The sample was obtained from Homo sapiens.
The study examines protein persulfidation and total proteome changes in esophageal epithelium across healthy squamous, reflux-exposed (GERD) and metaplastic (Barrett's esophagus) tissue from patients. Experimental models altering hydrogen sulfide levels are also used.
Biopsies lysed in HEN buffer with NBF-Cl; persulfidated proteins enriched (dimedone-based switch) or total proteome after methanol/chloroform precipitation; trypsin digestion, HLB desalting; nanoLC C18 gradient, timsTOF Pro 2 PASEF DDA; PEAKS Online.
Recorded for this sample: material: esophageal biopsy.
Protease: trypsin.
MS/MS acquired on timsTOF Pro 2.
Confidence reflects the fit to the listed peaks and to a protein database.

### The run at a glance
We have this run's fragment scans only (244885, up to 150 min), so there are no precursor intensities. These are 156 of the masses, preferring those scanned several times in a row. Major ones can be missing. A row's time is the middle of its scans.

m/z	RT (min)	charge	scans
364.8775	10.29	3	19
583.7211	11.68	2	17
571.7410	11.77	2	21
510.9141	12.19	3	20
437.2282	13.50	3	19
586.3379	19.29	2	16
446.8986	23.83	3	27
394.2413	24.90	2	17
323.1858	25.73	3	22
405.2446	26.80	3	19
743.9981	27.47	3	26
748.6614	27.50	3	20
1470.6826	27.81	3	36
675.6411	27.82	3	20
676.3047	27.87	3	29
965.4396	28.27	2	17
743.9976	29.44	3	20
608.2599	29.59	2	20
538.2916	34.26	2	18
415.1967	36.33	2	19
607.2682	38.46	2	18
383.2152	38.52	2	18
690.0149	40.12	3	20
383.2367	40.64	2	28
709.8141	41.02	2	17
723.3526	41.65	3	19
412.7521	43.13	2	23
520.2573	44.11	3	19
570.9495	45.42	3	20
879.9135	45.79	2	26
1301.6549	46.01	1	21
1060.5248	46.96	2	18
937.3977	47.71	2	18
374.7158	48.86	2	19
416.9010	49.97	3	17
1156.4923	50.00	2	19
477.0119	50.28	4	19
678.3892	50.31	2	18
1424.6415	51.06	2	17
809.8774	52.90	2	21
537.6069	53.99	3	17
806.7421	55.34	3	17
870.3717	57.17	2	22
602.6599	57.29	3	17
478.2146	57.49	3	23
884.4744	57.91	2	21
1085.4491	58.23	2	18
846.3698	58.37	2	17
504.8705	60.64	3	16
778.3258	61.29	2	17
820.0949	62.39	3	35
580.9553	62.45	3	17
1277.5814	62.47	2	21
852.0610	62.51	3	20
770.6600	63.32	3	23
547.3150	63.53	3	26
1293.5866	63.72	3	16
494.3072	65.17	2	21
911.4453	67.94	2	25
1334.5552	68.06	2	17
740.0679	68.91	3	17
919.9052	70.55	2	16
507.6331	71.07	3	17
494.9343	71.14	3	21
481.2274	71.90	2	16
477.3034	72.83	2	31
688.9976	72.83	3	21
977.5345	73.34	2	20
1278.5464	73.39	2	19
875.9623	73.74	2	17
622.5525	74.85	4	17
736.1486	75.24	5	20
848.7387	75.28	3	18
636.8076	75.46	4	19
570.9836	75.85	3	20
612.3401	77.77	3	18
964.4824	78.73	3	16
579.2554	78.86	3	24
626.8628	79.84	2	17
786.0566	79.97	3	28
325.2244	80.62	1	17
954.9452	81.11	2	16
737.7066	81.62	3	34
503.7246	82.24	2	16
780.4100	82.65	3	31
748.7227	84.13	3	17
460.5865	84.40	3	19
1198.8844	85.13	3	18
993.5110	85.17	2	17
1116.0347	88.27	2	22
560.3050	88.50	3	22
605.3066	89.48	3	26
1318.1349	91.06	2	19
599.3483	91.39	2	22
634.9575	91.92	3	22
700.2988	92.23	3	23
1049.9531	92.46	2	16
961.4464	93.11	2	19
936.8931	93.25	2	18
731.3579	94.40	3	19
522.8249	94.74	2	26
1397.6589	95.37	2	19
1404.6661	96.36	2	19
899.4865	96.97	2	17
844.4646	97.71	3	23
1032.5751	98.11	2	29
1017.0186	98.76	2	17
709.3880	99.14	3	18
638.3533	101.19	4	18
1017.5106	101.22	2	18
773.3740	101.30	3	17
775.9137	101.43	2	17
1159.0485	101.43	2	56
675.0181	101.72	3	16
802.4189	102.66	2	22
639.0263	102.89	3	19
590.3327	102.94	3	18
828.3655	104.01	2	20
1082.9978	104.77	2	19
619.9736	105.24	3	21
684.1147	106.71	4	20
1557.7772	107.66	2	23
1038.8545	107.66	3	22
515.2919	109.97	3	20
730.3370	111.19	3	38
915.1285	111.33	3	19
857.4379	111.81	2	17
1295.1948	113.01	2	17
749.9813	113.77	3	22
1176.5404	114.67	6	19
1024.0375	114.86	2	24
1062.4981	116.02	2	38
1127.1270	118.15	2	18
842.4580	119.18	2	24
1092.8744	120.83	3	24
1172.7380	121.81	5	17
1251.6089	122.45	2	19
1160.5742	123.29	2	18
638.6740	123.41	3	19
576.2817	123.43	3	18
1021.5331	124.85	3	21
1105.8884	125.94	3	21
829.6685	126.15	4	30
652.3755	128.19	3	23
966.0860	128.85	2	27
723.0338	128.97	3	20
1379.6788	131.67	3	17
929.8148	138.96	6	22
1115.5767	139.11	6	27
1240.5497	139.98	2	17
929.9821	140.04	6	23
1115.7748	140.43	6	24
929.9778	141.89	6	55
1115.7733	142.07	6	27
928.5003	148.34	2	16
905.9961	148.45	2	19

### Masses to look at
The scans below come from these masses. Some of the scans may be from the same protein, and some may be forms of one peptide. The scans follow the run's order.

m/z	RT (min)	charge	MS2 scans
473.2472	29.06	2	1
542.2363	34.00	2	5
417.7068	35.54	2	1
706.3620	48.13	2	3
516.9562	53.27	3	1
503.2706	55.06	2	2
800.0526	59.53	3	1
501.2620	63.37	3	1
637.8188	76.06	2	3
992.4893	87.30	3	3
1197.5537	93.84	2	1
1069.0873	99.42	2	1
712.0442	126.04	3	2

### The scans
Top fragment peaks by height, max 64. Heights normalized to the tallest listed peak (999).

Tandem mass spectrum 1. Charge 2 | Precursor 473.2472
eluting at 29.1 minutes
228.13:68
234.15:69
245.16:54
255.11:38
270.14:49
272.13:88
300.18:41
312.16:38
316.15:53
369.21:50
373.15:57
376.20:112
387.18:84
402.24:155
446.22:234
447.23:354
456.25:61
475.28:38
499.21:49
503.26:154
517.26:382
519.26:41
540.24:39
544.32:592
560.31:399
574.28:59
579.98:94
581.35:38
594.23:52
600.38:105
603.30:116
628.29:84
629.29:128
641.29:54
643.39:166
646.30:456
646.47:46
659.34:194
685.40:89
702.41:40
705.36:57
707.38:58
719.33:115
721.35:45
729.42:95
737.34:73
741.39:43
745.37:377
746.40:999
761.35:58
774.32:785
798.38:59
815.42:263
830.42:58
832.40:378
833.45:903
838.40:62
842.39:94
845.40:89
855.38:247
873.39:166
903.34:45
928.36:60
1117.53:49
Ranked matches: {"LSVEAPDSK": "99%"}
Peak labels:
228.13:68 <?>
234.15:69 <y2>
245.16:54 <?>
255.11:38 <?>
270.14:49 <?>
272.13:88 <?>
300.18:41 <?>
312.16:38 <?>
316.15:53 <?>
369.21:50 <?>
373.15:57 <?>
376.20:112 <?>
387.18:84 <?>
402.24:155 <?>
446.22:234 <y4>
447.23:354 <?>
456.25:61 <?>
475.28:38 <?>
499.21:49 <?>
503.26:154 <?>
517.26:382 <y5>
519.26:41 <?>
540.24:39 <?>
544.32:592 <?>
560.31:399 <?>
574.28:59 <?>
579.98:94 <?>
581.35:38 <?>
594.23:52 <?>
600.38:105 <?>
603.30:116 <?>
628.29:84 <y6-H2O>
629.29:128 <y6-NH3>
641.29:54 <?>
643.39:166 <?>
646.30:456 <y6>
646.47:46 <?>
659.34:194 <?>
685.40:89 <?>
702.41:40 <?>
705.36:57 <?>
707.38:58 <?>
719.33:115 <?>
721.35:45 <?>
729.42:95 <?>
737.34:73 <?>
741.39:43 <?>
745.37:377 <y7>
746.40:999 <?>
761.35:58 <?>
774.32:785 <?>
798.38:59 <?>
815.42:263 <?>
830.42:58 <?>
832.40:378 <y8>
833.45:903 <?>
838.40:62 <?>
842.39:94 <?>
845.40:89 <?>
855.38:247 <?>
873.39:166 <?>
903.34:45 <?>
928.36:60 <?>
1117.53:49 <?>
Likely co-fragmented peptide: KASDAEGDVAALNR (3+), giving y5 544.32, y6 643.39, b8 774.32, b9 873.39

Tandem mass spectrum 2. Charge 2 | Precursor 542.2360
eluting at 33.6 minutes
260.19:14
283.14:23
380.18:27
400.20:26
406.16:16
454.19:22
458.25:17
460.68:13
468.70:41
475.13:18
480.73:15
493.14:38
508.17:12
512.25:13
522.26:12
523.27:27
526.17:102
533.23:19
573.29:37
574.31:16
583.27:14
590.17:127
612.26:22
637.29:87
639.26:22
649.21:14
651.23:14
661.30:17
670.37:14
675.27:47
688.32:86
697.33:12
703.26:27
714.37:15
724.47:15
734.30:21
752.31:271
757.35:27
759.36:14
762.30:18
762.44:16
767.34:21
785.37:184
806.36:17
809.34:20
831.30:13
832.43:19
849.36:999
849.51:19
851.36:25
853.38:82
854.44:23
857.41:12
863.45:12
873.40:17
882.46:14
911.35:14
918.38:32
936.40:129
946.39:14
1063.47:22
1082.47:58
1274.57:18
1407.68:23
Ranked matches: {"FSPDDM[Oxidation]DLK": "99%"}
Peak labels:
260.19:14 <y2>
283.14:23 <?>
380.18:27 <?>
400.20:26 <?>
406.16:16 <?>
454.19:22 <?>
458.25:17 <?>
460.68:13 <?>
468.70:41 <y8++>
475.13:18 <?>
480.73:15 <?>
493.14:38 <?>
508.17:12 <?>
512.25:13 <?>
522.26:12 <y4>
523.27:27 <?>
526.17:102 <?>
533.23:19 <p-H2O++>
573.29:37 <y5-CH4SO>
574.31:16 <?>
583.27:14 <?>
590.17:127 <internal-PDDM[Oxidation]D>
612.26:22 <?>
637.29:87 <y5>
639.26:22 <?>
649.21:14 <?>
651.23:14 <?>
661.30:17 <?>
670.37:14 <?>
675.27:47 <?>
688.32:86 <y6-CH4SO>
697.33:12 <?>
703.26:27 <internal-PDDM[Oxidation]DL>
714.37:15 <?>
724.47:15 <?>
734.30:21 <y6-H2O>
752.31:271 <y6>
757.35:27 <?>
759.36:14 <?>
762.30:18 <?>
762.44:16 <?>
767.34:21 <?>
785.37:184 <y7-CH4SO>
806.36:17 <?>
809.34:20 <?>
831.30:13 <?>
832.43:19 <?>
849.36:999 <y7>
849.51:19 <?>
851.36:25 <?>
853.38:82 <?>
854.44:23 <?>
857.41:12 <?>
863.45:12 <?>
873.40:17 <?>
882.46:14 <?>
911.35:14 <?>
918.38:32 <?>
936.40:129 <y8>
946.39:14 <?>
1063.47:22 <?>
1082.47:58 <?>
1274.57:18 <?>
1407.68:23 <?>

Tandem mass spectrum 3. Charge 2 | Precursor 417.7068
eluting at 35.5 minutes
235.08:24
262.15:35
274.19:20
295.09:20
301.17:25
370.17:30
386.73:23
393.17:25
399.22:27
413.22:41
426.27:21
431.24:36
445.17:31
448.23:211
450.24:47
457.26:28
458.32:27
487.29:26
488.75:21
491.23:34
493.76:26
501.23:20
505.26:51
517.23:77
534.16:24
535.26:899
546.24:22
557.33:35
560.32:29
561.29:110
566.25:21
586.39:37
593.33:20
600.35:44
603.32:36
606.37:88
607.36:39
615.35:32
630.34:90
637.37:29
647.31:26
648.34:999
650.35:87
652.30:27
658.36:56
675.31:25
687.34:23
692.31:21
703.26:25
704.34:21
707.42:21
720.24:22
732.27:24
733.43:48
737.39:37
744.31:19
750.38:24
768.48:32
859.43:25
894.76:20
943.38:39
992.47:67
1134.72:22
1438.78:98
Ranked matches: {"GELSWSR": "95%"}
Peak labels:
235.08:24 <?>
262.15:35 <y2>
274.19:20 <?>
295.09:20 <?>
301.17:25 <?>
370.17:30 <?>
386.73:23 <?>
393.17:25 <?>
399.22:27 <?>
413.22:41 <?>
426.27:21 <?>
431.24:36 <?>
445.17:31 <?>
448.23:211 <y3>
450.24:47 <?>
457.26:28 <?>
458.32:27 <?>
487.29:26 <?>
488.75:21 <?>
491.23:34 <?>
493.76:26 <?>
501.23:20 <?>
505.26:51 <?>
517.23:77 <?>
534.16:24 <?>
535.26:899 <y4>
546.24:22 <?>
557.33:35 <?>
560.32:29 <?>
561.29:110 <?>
566.25:21 <?>
586.39:37 <?>
593.33:20 <?>
600.35:44 <?>
603.32:36 <?>
606.37:88 <?>
607.36:39 <?>
615.35:32 <?>
630.34:90 <y5-H2O>
637.37:29 <?>
647.31:26 <?>
648.34:999 <y5>
650.35:87 <?>
652.30:27 <?>
658.36:56 <?>
675.31:25 <?>
687.34:23 <?>
692.31:21 <?>
703.26:25 <?>
704.34:21 <?>
707.42:21 <?>
720.24:22 <?>
732.27:24 <?>
733.43:48 <?>
737.39:37 <?>
744.31:19 <?>
750.38:24 <?>
768.48:32 <?>
859.43:25 <?>
894.76:20 <?>
943.38:39 <?>
992.47:67 <?>
1134.72:22 <?>
1438.78:98 <?>

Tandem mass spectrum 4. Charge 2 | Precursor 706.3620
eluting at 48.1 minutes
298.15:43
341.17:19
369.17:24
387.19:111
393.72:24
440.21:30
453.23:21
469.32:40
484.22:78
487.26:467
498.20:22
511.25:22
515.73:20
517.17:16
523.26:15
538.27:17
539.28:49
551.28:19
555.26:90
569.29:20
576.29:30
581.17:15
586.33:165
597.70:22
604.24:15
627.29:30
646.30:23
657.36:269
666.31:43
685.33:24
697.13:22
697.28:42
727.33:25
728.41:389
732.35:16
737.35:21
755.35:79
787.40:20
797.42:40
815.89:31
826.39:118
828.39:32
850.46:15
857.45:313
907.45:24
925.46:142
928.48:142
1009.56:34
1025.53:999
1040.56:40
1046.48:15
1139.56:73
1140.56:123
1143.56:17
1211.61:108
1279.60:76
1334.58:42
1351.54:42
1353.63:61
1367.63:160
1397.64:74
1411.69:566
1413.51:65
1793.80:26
Ranked matches: {"SLADPAEAAVPAGSR": "99%"}
Peak labels:
298.15:43 <?>
341.17:19 <?>
369.17:24 <b4-H2O>
387.19:111 <b4>
393.72:24 <?>
440.21:30 <internal-PAEAA>
453.23:21 <?>
469.32:40 <?>
484.22:78 <?>
487.26:467 <y5>
498.20:22 <?>
511.25:22 <?>
515.73:20 <?>
517.17:16 <?>
523.26:15 <?>
538.27:17 <?>
539.28:49 <internal-PAEAAV>
551.28:19 <?>
555.26:90 <?>
569.29:20 <y6-NH3>
576.29:30 <?>
581.17:15 <?>
586.33:165 <y6>
597.70:22 <?>
604.24:15 <?>
627.29:30 <?>
646.30:23 <?>
657.36:269 <y7>
666.31:43 <b7-H2O>
685.33:24 <?>
697.13:22 <?>
697.28:42 <?>
727.33:25 <?>
728.41:389 <y8>
732.35:16 <?>
737.35:21 <b8-H2O>
755.35:79 <b8>
787.40:20 <?>
797.42:40 <?>
815.89:31 <?>
826.39:118 <b9>
828.39:32 <?>
850.46:15 <?>
857.45:313 <y9>
907.45:24 <b10-H2O>
925.46:142 <b10>
928.48:142 <y10>
1009.56:34 <?>
1025.53:999 <y11>
1040.56:40 <?>
1046.48:15 <?>
1139.56:73 <?>
1140.56:123 <y12>
1143.56:17 <?>
1211.61:108 <?>
1279.60:76 <?>
1334.58:42 <?>
1351.54:42 <?>
1353.63:61 <?>
1367.63:160 <?>
1397.64:74 <?>
1411.69:566 <?>
1413.51:65 <?>
1793.80:26 <?>

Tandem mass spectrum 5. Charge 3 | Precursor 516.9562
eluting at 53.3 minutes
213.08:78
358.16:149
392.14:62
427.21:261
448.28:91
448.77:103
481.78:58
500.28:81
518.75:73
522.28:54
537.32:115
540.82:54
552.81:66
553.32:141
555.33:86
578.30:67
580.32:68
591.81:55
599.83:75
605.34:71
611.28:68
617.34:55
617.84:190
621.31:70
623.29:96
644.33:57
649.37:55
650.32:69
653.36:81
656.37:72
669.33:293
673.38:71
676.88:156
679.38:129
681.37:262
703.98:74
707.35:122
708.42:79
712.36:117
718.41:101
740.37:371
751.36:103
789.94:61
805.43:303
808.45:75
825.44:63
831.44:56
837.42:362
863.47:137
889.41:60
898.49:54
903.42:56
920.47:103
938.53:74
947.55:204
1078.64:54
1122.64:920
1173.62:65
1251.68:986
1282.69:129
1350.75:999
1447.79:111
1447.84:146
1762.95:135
Ranked matches: unknown

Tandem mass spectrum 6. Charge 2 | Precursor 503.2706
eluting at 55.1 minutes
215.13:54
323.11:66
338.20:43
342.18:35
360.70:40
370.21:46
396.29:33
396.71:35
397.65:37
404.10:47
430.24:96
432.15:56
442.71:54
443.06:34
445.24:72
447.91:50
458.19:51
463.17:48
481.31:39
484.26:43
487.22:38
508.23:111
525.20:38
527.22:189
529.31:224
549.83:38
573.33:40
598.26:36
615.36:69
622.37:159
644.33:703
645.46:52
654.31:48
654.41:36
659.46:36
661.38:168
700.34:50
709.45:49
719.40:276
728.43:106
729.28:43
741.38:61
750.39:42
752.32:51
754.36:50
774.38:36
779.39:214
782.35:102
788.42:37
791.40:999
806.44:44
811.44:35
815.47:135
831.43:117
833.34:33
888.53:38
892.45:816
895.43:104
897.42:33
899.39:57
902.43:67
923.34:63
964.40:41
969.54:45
Ranked matches: {"ITFDVAPSR": "99%"}
Peak labels:
215.13:54 <b2>
323.11:66 <?>
338.20:43 <?>
342.18:35 <y3-NH3>
360.70:40 <?>
370.21:46 <?>
396.29:33 <?>
396.71:35 <?>
397.65:37 <?>
404.10:47 <?>
430.24:96 <y4>
432.15:56 <?>
442.71:54 <?>
443.06:34 <?>
445.24:72 <?>
447.91:50 <?>
458.19:51 <?>
463.17:48 <?>
481.31:39 <?>
484.26:43 <?>
487.22:38 <?>
508.23:111 <?>
525.20:38 <?>
527.22:189 <?>
529.31:224 <y5>
549.83:38 <?>
573.33:40 <?>
598.26:36 <?>
615.36:69 <?>
622.37:159 <?>
644.33:703 <y6>
645.46:52 <?>
654.31:48 <?>
654.41:36 <?>
659.46:36 <?>
661.38:168 <?>
700.34:50 <?>
709.45:49 <?>
719.40:276 <?>
728.43:106 <?>
729.28:43 <?>
741.38:61 <?>
750.39:42 <?>
752.32:51 <?>
754.36:50 <?>
774.38:36 <y7-NH3>
779.39:214 <?>
782.35:102 <?>
788.42:37 <?>
791.40:999 <y7>
806.44:44 <?>
811.44:35 <?>
815.47:135 <?>
831.43:117 <b8>
833.34:33 <?>
888.53:38 <?>
892.45:816 <y8>
895.43:104 <?>
897.42:33 <?>
899.39:57 <?>
902.43:67 <?>
923.34:63 <?>
964.40:41 <?>
969.54:45 <?>
Likely co-fragmented peptide: HEM[Oxidation]LPASLIQAQR (3+), giving b4 527.22, y6 728.43, b7 782.35, y7 815.47, b8 895.43

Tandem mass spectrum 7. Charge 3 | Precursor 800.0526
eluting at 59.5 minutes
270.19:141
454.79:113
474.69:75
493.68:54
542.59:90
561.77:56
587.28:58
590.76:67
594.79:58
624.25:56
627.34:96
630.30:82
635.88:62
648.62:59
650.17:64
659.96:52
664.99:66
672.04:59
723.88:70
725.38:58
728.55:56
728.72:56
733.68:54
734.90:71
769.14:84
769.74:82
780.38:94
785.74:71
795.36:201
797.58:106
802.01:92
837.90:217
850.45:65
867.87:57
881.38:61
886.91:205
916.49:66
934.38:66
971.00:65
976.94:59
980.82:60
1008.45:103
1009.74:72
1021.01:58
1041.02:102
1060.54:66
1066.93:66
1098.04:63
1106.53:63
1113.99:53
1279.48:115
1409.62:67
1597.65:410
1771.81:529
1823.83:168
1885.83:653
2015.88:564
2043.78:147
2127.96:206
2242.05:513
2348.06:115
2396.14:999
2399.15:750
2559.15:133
Ranked matches: {"GVLLEDPEQGGEDPGKPSDAM[Oxidation]LK": "60%"}
Peak labels:
270.19:141 <?>
454.79:113 <?>
474.69:75 <?>
493.68:54 <?>
542.59:90 <?>
561.77:56 <?>
587.28:58 <?>
590.76:67 <?>
594.79:58 <?>
624.25:56 <?>
627.34:96 <?>
630.30:82 <?>
635.88:62 <?>
648.62:59 <?>
650.17:64 <?>
659.96:52 <?>
664.99:66 <?>
672.04:59 <?>
723.88:70 <?>
725.38:58 <?>
728.55:56 <?>
728.72:56 <?>
733.68:54 <?>
734.90:71 <?>
769.14:84 <?>
769.74:82 <?>
780.38:94 <?>
785.74:71 <?>
795.36:201 <?>
797.58:106 <?>
802.01:92 <?>
837.90:217 <?>
850.45:65 <?>
867.87:57 <?>
881.38:61 <?>
886.91:205 <?>
916.49:66 <?>
934.38:66 <?>
971.00:65 <?>
976.94:59 <?>
980.82:60 <?>
1008.45:103 <y19++>
1009.74:72 <?>
1021.01:58 <?>
1041.02:102 <?>
1060.54:66 <?>
1066.93:66 <?>
1098.04:63 <?>
1106.53:63 <?>
1113.99:53 <?>
1279.48:115 <?>
1409.62:67 <?>
1597.65:410 <?>
1771.81:529 <y17>
1823.83:168 <?>
1885.83:653 <?>
2015.88:564 <y19>
2043.78:147 <?>
2127.96:206 <?>
2242.05:513 <y21>
2348.06:115 <?>
2396.14:999 <?>
2399.15:750 <?>
2559.15:133 <?>

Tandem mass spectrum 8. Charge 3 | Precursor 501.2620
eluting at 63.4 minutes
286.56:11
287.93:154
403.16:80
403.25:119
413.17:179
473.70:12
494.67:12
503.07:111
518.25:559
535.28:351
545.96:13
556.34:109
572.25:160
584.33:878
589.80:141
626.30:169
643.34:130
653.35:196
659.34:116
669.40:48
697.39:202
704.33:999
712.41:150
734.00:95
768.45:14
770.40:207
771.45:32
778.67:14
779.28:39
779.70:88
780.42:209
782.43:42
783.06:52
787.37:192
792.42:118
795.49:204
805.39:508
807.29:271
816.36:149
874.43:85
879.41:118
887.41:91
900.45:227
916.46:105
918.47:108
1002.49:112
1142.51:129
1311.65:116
Ranked matches: {"ARDAAVLTWDVER": "90%"}
Peak labels:
286.56:11 <?>
287.93:154 <?>
403.16:80 <internal-TWD>
403.25:119 <?>
413.17:179 <?>
473.70:12 <?>
494.67:12 <?>
503.07:111 <?>
518.25:559 <?>
535.28:351 <?>
545.96:13 <?>
556.34:109 <?>
572.25:160 <?>
584.33:878 <b6>
589.80:141 <?>
626.30:169 <?>
643.34:130 <?>
653.35:196 <?>
659.34:116 <?>
669.40:48 <?>
697.39:202 <b7>
704.33:999 <y5>
712.41:150 <?>
734.00:95 <?>
768.45:14 <?>
770.40:207 <?>
771.45:32 <?>
778.67:14 <?>
779.28:39 <?>
779.70:88 <?>
780.42:209 <b8-H2O>
782.43:42 <?>
783.06:52 <?>
787.37:192 <y6-H2O>
792.42:118 <?>
795.49:204 <?>
805.39:508 <y6>
807.29:271 <?>
816.36:149 <?>
874.43:85 <?>
879.41:118 <?>
887.41:91 <?>
900.45:227 <y7-H2O>
916.46:105 <?>
918.47:108 <y7>
1002.49:112 <?>
1142.51:129 <?>
1311.65:116 <?>

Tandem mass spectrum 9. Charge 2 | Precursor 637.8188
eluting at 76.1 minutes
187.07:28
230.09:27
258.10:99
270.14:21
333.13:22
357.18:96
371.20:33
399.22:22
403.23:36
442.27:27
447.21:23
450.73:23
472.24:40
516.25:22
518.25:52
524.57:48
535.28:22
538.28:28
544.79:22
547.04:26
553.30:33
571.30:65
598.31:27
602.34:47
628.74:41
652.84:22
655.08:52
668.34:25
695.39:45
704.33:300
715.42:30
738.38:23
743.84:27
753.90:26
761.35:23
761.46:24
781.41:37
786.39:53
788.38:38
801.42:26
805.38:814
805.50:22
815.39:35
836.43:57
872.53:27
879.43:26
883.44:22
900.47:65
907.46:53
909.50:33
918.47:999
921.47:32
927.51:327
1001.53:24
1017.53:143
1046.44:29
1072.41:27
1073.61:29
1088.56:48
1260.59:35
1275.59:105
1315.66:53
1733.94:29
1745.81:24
Against scan 8, the neutral mass is about 227.14 Da lighter. Recurring here: scan 8's y5, y6 and y7. Shifted by that mass: scan 8's b6 to 357.18 (b4 here).
Ranked matches: {"DAAVLTWDVER": "99%"}
Peak labels:
187.07:28 <b2>
230.09:27 <?>
258.10:99 <?>
270.14:21 <?>
333.13:22 <?>
357.18:96 <b4>
371.20:33 <?>
399.22:22 <?>
403.23:36 <y3>
442.27:27 <?>
447.21:23 <?>
450.73:23 <y7-H2O++>
472.24:40 <?>
516.25:22 <?>
518.25:52 <y4>
524.57:48 <?>
535.28:22 <?>
538.28:28 <?>
544.79:22 <y9++>
547.04:26 <?>
553.30:33 <b6-H2O>
571.30:65 <b6>
598.31:27 <?>
602.34:47 <?>
628.74:41 <?>
652.84:22 <?>
655.08:52 <?>
668.34:25 <?>
695.39:45 <?>
704.33:300 <y5>
715.42:30 <?>
738.38:23 <?>
743.84:27 <?>
753.90:26 <?>
761.35:23 <?>
761.46:24 <?>
781.41:37 <?>
786.39:53 <?>
788.38:38 <?>
801.42:26 <?>
805.38:814 <y6>
805.50:22 <?>
815.39:35 <?>
836.43:57 <?>
872.53:27 <?>
879.43:26 <?>
883.44:22 <?>
900.47:65 <y7-H2O>
907.46:53 <?>
909.50:33 <?>
918.47:999 <y7>
921.47:32 <?>
927.51:327 <?>
1001.53:24 <?>
1017.53:143 <y8>
1046.44:29 <?>
1072.41:27 <?>
1073.61:29 <?>
1088.56:48 <y9>
1260.59:35 <?>
1275.59:105 <?>
1315.66:53 <?>
1733.94:29 <?>
1745.81:24 <?>

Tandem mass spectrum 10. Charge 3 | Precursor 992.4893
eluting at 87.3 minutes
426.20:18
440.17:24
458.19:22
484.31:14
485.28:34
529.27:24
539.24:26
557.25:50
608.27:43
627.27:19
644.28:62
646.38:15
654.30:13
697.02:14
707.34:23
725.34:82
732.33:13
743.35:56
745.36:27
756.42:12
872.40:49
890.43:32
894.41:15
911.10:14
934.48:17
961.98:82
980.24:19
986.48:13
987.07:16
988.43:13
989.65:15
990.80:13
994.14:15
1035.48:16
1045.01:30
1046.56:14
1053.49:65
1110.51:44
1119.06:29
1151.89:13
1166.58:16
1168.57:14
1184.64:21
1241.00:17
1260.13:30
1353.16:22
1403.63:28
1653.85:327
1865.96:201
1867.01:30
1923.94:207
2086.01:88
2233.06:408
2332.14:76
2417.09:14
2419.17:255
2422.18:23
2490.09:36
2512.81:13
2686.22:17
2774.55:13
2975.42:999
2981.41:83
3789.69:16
Ranked matches: {"EAAADVSVFYGPDPPTITVSSDRDAAPAR": "90%"}
Peak labels:
426.20:18 <?>
440.17:24 <b5-H2O>
458.19:22 <b5>
484.31:14 <?>
485.28:34 <y5>
529.27:24 <?>
539.24:26 <b6-H2O>
557.25:50 <b6>
608.27:43 <?>
627.27:19 <?>
644.28:62 <b7>
646.38:15 <?>
654.30:13 <?>
697.02:14 <?>
707.34:23 <?>
725.34:82 <b8-H2O>
732.33:13 <?>
743.35:56 <b8>
745.36:27 <?>
756.42:12 <y7>
872.40:49 <b9-H2O>
890.43:32 <b9>
894.41:15 <?>
911.10:14 <?>
934.48:17 <?>
961.98:82 <y19++>
980.24:19 <?>
986.48:13 <p-H2O+++>
987.07:16 <?>
988.43:13 <?>
989.65:15 <?>
990.80:13 <?>
994.14:15 <?>
1035.48:16 <b10-H2O>
1045.01:30 <?>
1046.56:14 <?>
1053.49:65 <b10>
1110.51:44 <b11>
1119.06:29 <?>
1151.89:13 <?>
1166.58:16 <y22++>
1168.57:14 <?>
1184.64:21 <?>
1241.00:17 <?>
1260.13:30 <?>
1353.16:22 <?>
1403.63:28 <?>
1653.85:327 <y16>
1865.96:201 <?>
1867.01:30 <?>
1923.94:207 <?>
2086.01:88 <y20>
2233.06:408 <y21>
2332.14:76 <y22>
2417.09:14 <?>
2419.17:255 <y23>
2422.18:23 <?>
2490.09:36 <?>
2512.81:13 <?>
2686.22:17 <?>
2774.55:13 <?>
2975.42:999 <p>
2981.41:83 <?>
3789.69:16 <?>

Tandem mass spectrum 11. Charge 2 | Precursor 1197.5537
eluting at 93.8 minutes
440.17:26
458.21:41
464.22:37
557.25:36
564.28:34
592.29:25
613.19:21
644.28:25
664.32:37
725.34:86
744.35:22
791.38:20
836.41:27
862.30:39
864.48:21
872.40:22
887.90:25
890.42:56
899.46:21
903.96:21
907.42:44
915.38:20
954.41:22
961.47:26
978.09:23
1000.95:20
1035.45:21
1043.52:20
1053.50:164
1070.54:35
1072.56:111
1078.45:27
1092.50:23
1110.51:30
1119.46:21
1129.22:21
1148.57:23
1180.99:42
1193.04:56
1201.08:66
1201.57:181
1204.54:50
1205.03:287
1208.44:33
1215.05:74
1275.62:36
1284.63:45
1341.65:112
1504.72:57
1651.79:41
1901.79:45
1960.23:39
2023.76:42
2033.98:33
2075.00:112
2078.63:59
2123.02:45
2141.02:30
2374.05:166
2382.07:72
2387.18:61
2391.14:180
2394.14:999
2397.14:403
Relative to scan 10, the neutral mass is about 581.35 Da lighter. Shared peaks include that scan's b6, b7, b9 and b11.
Ranked matches: {"EAAADVSVFYGPDPPTITVSSDR": "90%"}
Peak labels:
440.17:26 <b5-H2O>
458.21:41 <?>
464.22:37 <?>
557.25:36 <b6>
564.28:34 <?>
592.29:25 <?>
613.19:21 <?>
644.28:25 <b7>
664.32:37 <y6>
725.34:86 <b8-H2O>
744.35:22 <y14-NH3++>
791.38:20 <?>
836.41:27 <?>
862.30:39 <?>
864.48:21 <?>
872.40:22 <b9-H2O>
887.90:25 <?>
890.42:56 <b9>
899.46:21 <?>
903.96:21 <?>
907.42:44 <?>
915.38:20 <?>
954.41:22 <?>
961.47:26 <?>
978.09:23 <?>
1000.95:20 <?>
1035.45:21 <?>
1043.52:20 <?>
1053.50:164 <?>
1070.54:35 <?>
1072.56:111 <y10>
1078.45:27 <?>
1092.50:23 <b11-H2O>
1110.51:30 <b11>
1119.46:21 <?>
1129.22:21 <?>
1148.57:23 <?>
1180.99:42 <?>
1193.04:56 <?>
1201.08:66 <?>
1201.57:181 <?>
1204.54:50 <?>
1205.03:287 <?>
1208.44:33 <?>
1215.05:74 <?>
1275.62:36 <?>
1284.63:45 <y12>
1341.65:112 <y13>
1504.72:57 <y14>
1651.79:41 <y15>
1901.79:45 <?>
1960.23:39 <?>
2023.76:42 <?>
2033.98:33 <y19-H2O>
2075.00:112 <?>
2078.63:59 <?>
2123.02:45 <y20>
2141.02:30 <?>
2374.05:166 <?>
2382.07:72 <?>
2387.18:61 <?>
2391.14:180 <?>
2394.14:999 <p>
2397.14:403 <?>

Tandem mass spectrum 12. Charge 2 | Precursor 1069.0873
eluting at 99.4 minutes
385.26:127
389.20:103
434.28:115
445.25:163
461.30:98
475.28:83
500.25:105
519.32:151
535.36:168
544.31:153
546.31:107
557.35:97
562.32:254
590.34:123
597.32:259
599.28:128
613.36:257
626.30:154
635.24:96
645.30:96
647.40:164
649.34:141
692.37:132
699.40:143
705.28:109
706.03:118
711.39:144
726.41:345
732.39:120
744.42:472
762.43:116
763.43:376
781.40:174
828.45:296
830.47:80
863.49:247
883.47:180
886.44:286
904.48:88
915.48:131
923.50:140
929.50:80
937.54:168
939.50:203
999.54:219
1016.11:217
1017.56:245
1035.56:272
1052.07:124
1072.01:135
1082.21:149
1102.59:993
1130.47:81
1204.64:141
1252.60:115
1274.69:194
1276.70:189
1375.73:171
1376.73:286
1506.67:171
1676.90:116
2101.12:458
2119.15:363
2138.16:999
Ranked matches: {"FIISTSITTAPAATTAATSLAK": "90%"}
Peak labels:
385.26:127 <?>
389.20:103 <?>
434.28:115 <?>
445.25:163 <?>
461.30:98 <?>
475.28:83 <?>
500.25:105 <?>
519.32:151 <y5>
535.36:168 <?>
544.31:153 <b5-H2O>
546.31:107 <?>
557.35:97 <?>
562.32:254 <b5>
590.34:123 <y6>
597.32:259 <?>
599.28:128 <?>
613.36:257 <?>
626.30:154 <?>
635.24:96 <?>
645.30:96 <?>
647.40:164 <?>
649.34:141 <b6>
692.37:132 <?>
699.40:143 <?>
705.28:109 <?>
706.03:118 <?>
711.39:144 <?>
726.41:345 <?>
732.39:120 <?>
744.42:472 <b7-H2O>
762.43:116 <b7>
763.43:376 <?>
781.40:174 <?>
828.45:296 <?>
830.47:80 <?>
863.49:247 <b8>
883.47:180 <?>
886.44:286 <?>
904.48:88 <?>
915.48:131 <?>
923.50:140 <?>
929.50:80 <?>
937.54:168 <?>
939.50:203 <?>
999.54:219 <?>
1016.11:217 <?>
1017.56:245 <b10-H2O>
1035.56:272 <b10>
1052.07:124 <?>
1072.01:135 <?>
1082.21:149 <?>
1102.59:993 <y12>
1130.47:81 <?>
1204.64:141 <?>
1252.60:115 <?>
1274.69:194 <b13>
1276.70:189 <?>
1375.73:171 <b14>
1376.73:286 <b14 iso1>
1506.67:171 <?>
1676.90:116 <y18>
2101.12:458 <?>
2119.15:363 <?>
2138.16:999 <?>

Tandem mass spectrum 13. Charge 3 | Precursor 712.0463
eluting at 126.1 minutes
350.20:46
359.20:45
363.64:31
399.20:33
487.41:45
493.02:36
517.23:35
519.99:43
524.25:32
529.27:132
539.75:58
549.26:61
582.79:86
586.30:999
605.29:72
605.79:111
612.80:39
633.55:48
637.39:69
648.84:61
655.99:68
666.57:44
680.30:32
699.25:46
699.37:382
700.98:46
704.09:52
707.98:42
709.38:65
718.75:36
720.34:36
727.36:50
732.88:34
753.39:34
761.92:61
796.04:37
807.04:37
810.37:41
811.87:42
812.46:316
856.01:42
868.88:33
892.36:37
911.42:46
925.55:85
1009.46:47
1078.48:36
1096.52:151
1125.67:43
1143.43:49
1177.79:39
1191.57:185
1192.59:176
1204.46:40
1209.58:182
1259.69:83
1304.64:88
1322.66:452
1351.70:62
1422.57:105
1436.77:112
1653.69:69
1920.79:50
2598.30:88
Ranked matches: {"TSTYRDWVSLLILGPQER": "90%"}
Peak labels:
350.20:46 <?>
359.20:45 <?>
363.64:31 <?>
399.20:33 <?>
487.41:45 <?>
493.02:36 <?>
517.23:35 <?>
519.99:43 <?>
524.25:32 <?>
529.27:132 <y4>
539.75:58 <b9-H2O++>
549.26:61 <?>
582.79:86 <?>
586.30:999 <y5>
605.29:72 <b10++>
605.79:111 <?>
612.80:39 <?>
633.55:48 <?>
637.39:69 <?>
648.84:61 <?>
655.99:68 <?>
666.57:44 <?>
680.30:32 <?>
699.25:46 <?>
699.37:382 <y6>
700.98:46 <?>
704.09:52 <?>
707.98:42 <?>
709.38:65 <b12-H2O++>
718.75:36 <?>
720.34:36 <?>
727.36:50 <?>
732.88:34 <?>
753.39:34 <?>
761.92:61 <?>
796.04:37 <?>
807.04:37 <?>
810.37:41 <?>
811.87:42 <?>
812.46:316 <y7>
856.01:42 <?>
868.88:33 <?>
892.36:37 <?>
911.42:46 <?>
925.55:85 <y8>
1009.46:47 <b8>
1078.48:36 <b9-H2O>
1096.52:151 <b9>
1125.67:43 <y10>
1143.43:49 <?>
1177.79:39 <?>
1191.57:185 <b10-H2O>
1192.59:176 <?>
1204.46:40 <?>
1209.58:182 <b10>
1259.69:83 <?>
1304.64:88 <b11-H2O>
1322.66:452 <b11>
1351.70:62 <?>
1422.57:105 <?>
1436.77:112 <?>
1653.69:69 <?>
1920.79:50 <?>
2598.30:88 <?>

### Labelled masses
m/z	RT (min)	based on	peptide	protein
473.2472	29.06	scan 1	LSVEAPDSK	VSIG10L
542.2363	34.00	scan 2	FSPDDM[Oxidation]DLK	VSIG10L
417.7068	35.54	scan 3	GELSWSR	VSIG10L
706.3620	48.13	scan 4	SLADPAEAAVPAGSR	VSIG10L
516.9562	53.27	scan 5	unlabelled	-
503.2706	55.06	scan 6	ITFDVAPSR	NOMO1 (or a close relative)
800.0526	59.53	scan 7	GVLLEDPEQGGEDPGKPSDAM[Oxidation]LK (uncertain)	PHACTR4, if the peptide is right
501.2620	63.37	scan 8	ARDAAVLTWDVER	VSIG10L
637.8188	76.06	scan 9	DAAVLTWDVER	VSIG10L
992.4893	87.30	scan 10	EAAADVSVFYGPDPPTITVSSDRDAAPAR	VSIG10L
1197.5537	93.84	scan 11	EAAADVSVFYGPDPPTITVSSDR	VSIG10L
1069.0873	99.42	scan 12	FIISTSITTAPAATTAATSLAK	PHACTR4
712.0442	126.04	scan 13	TSTYRDWVSLLILGPQER	VSIG10L

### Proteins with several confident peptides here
- Scans 1, 2, 3, 4, 8, 9, 10, 11 and 13: 9 peptides of V-set and immunoglobulin domain-containing protein 10-like (VSIG10L, Q86VR7). These scans cover residues 154-171, 332-338, 388-416, 441-455, 681-693 and 714-731 of its 867 residues.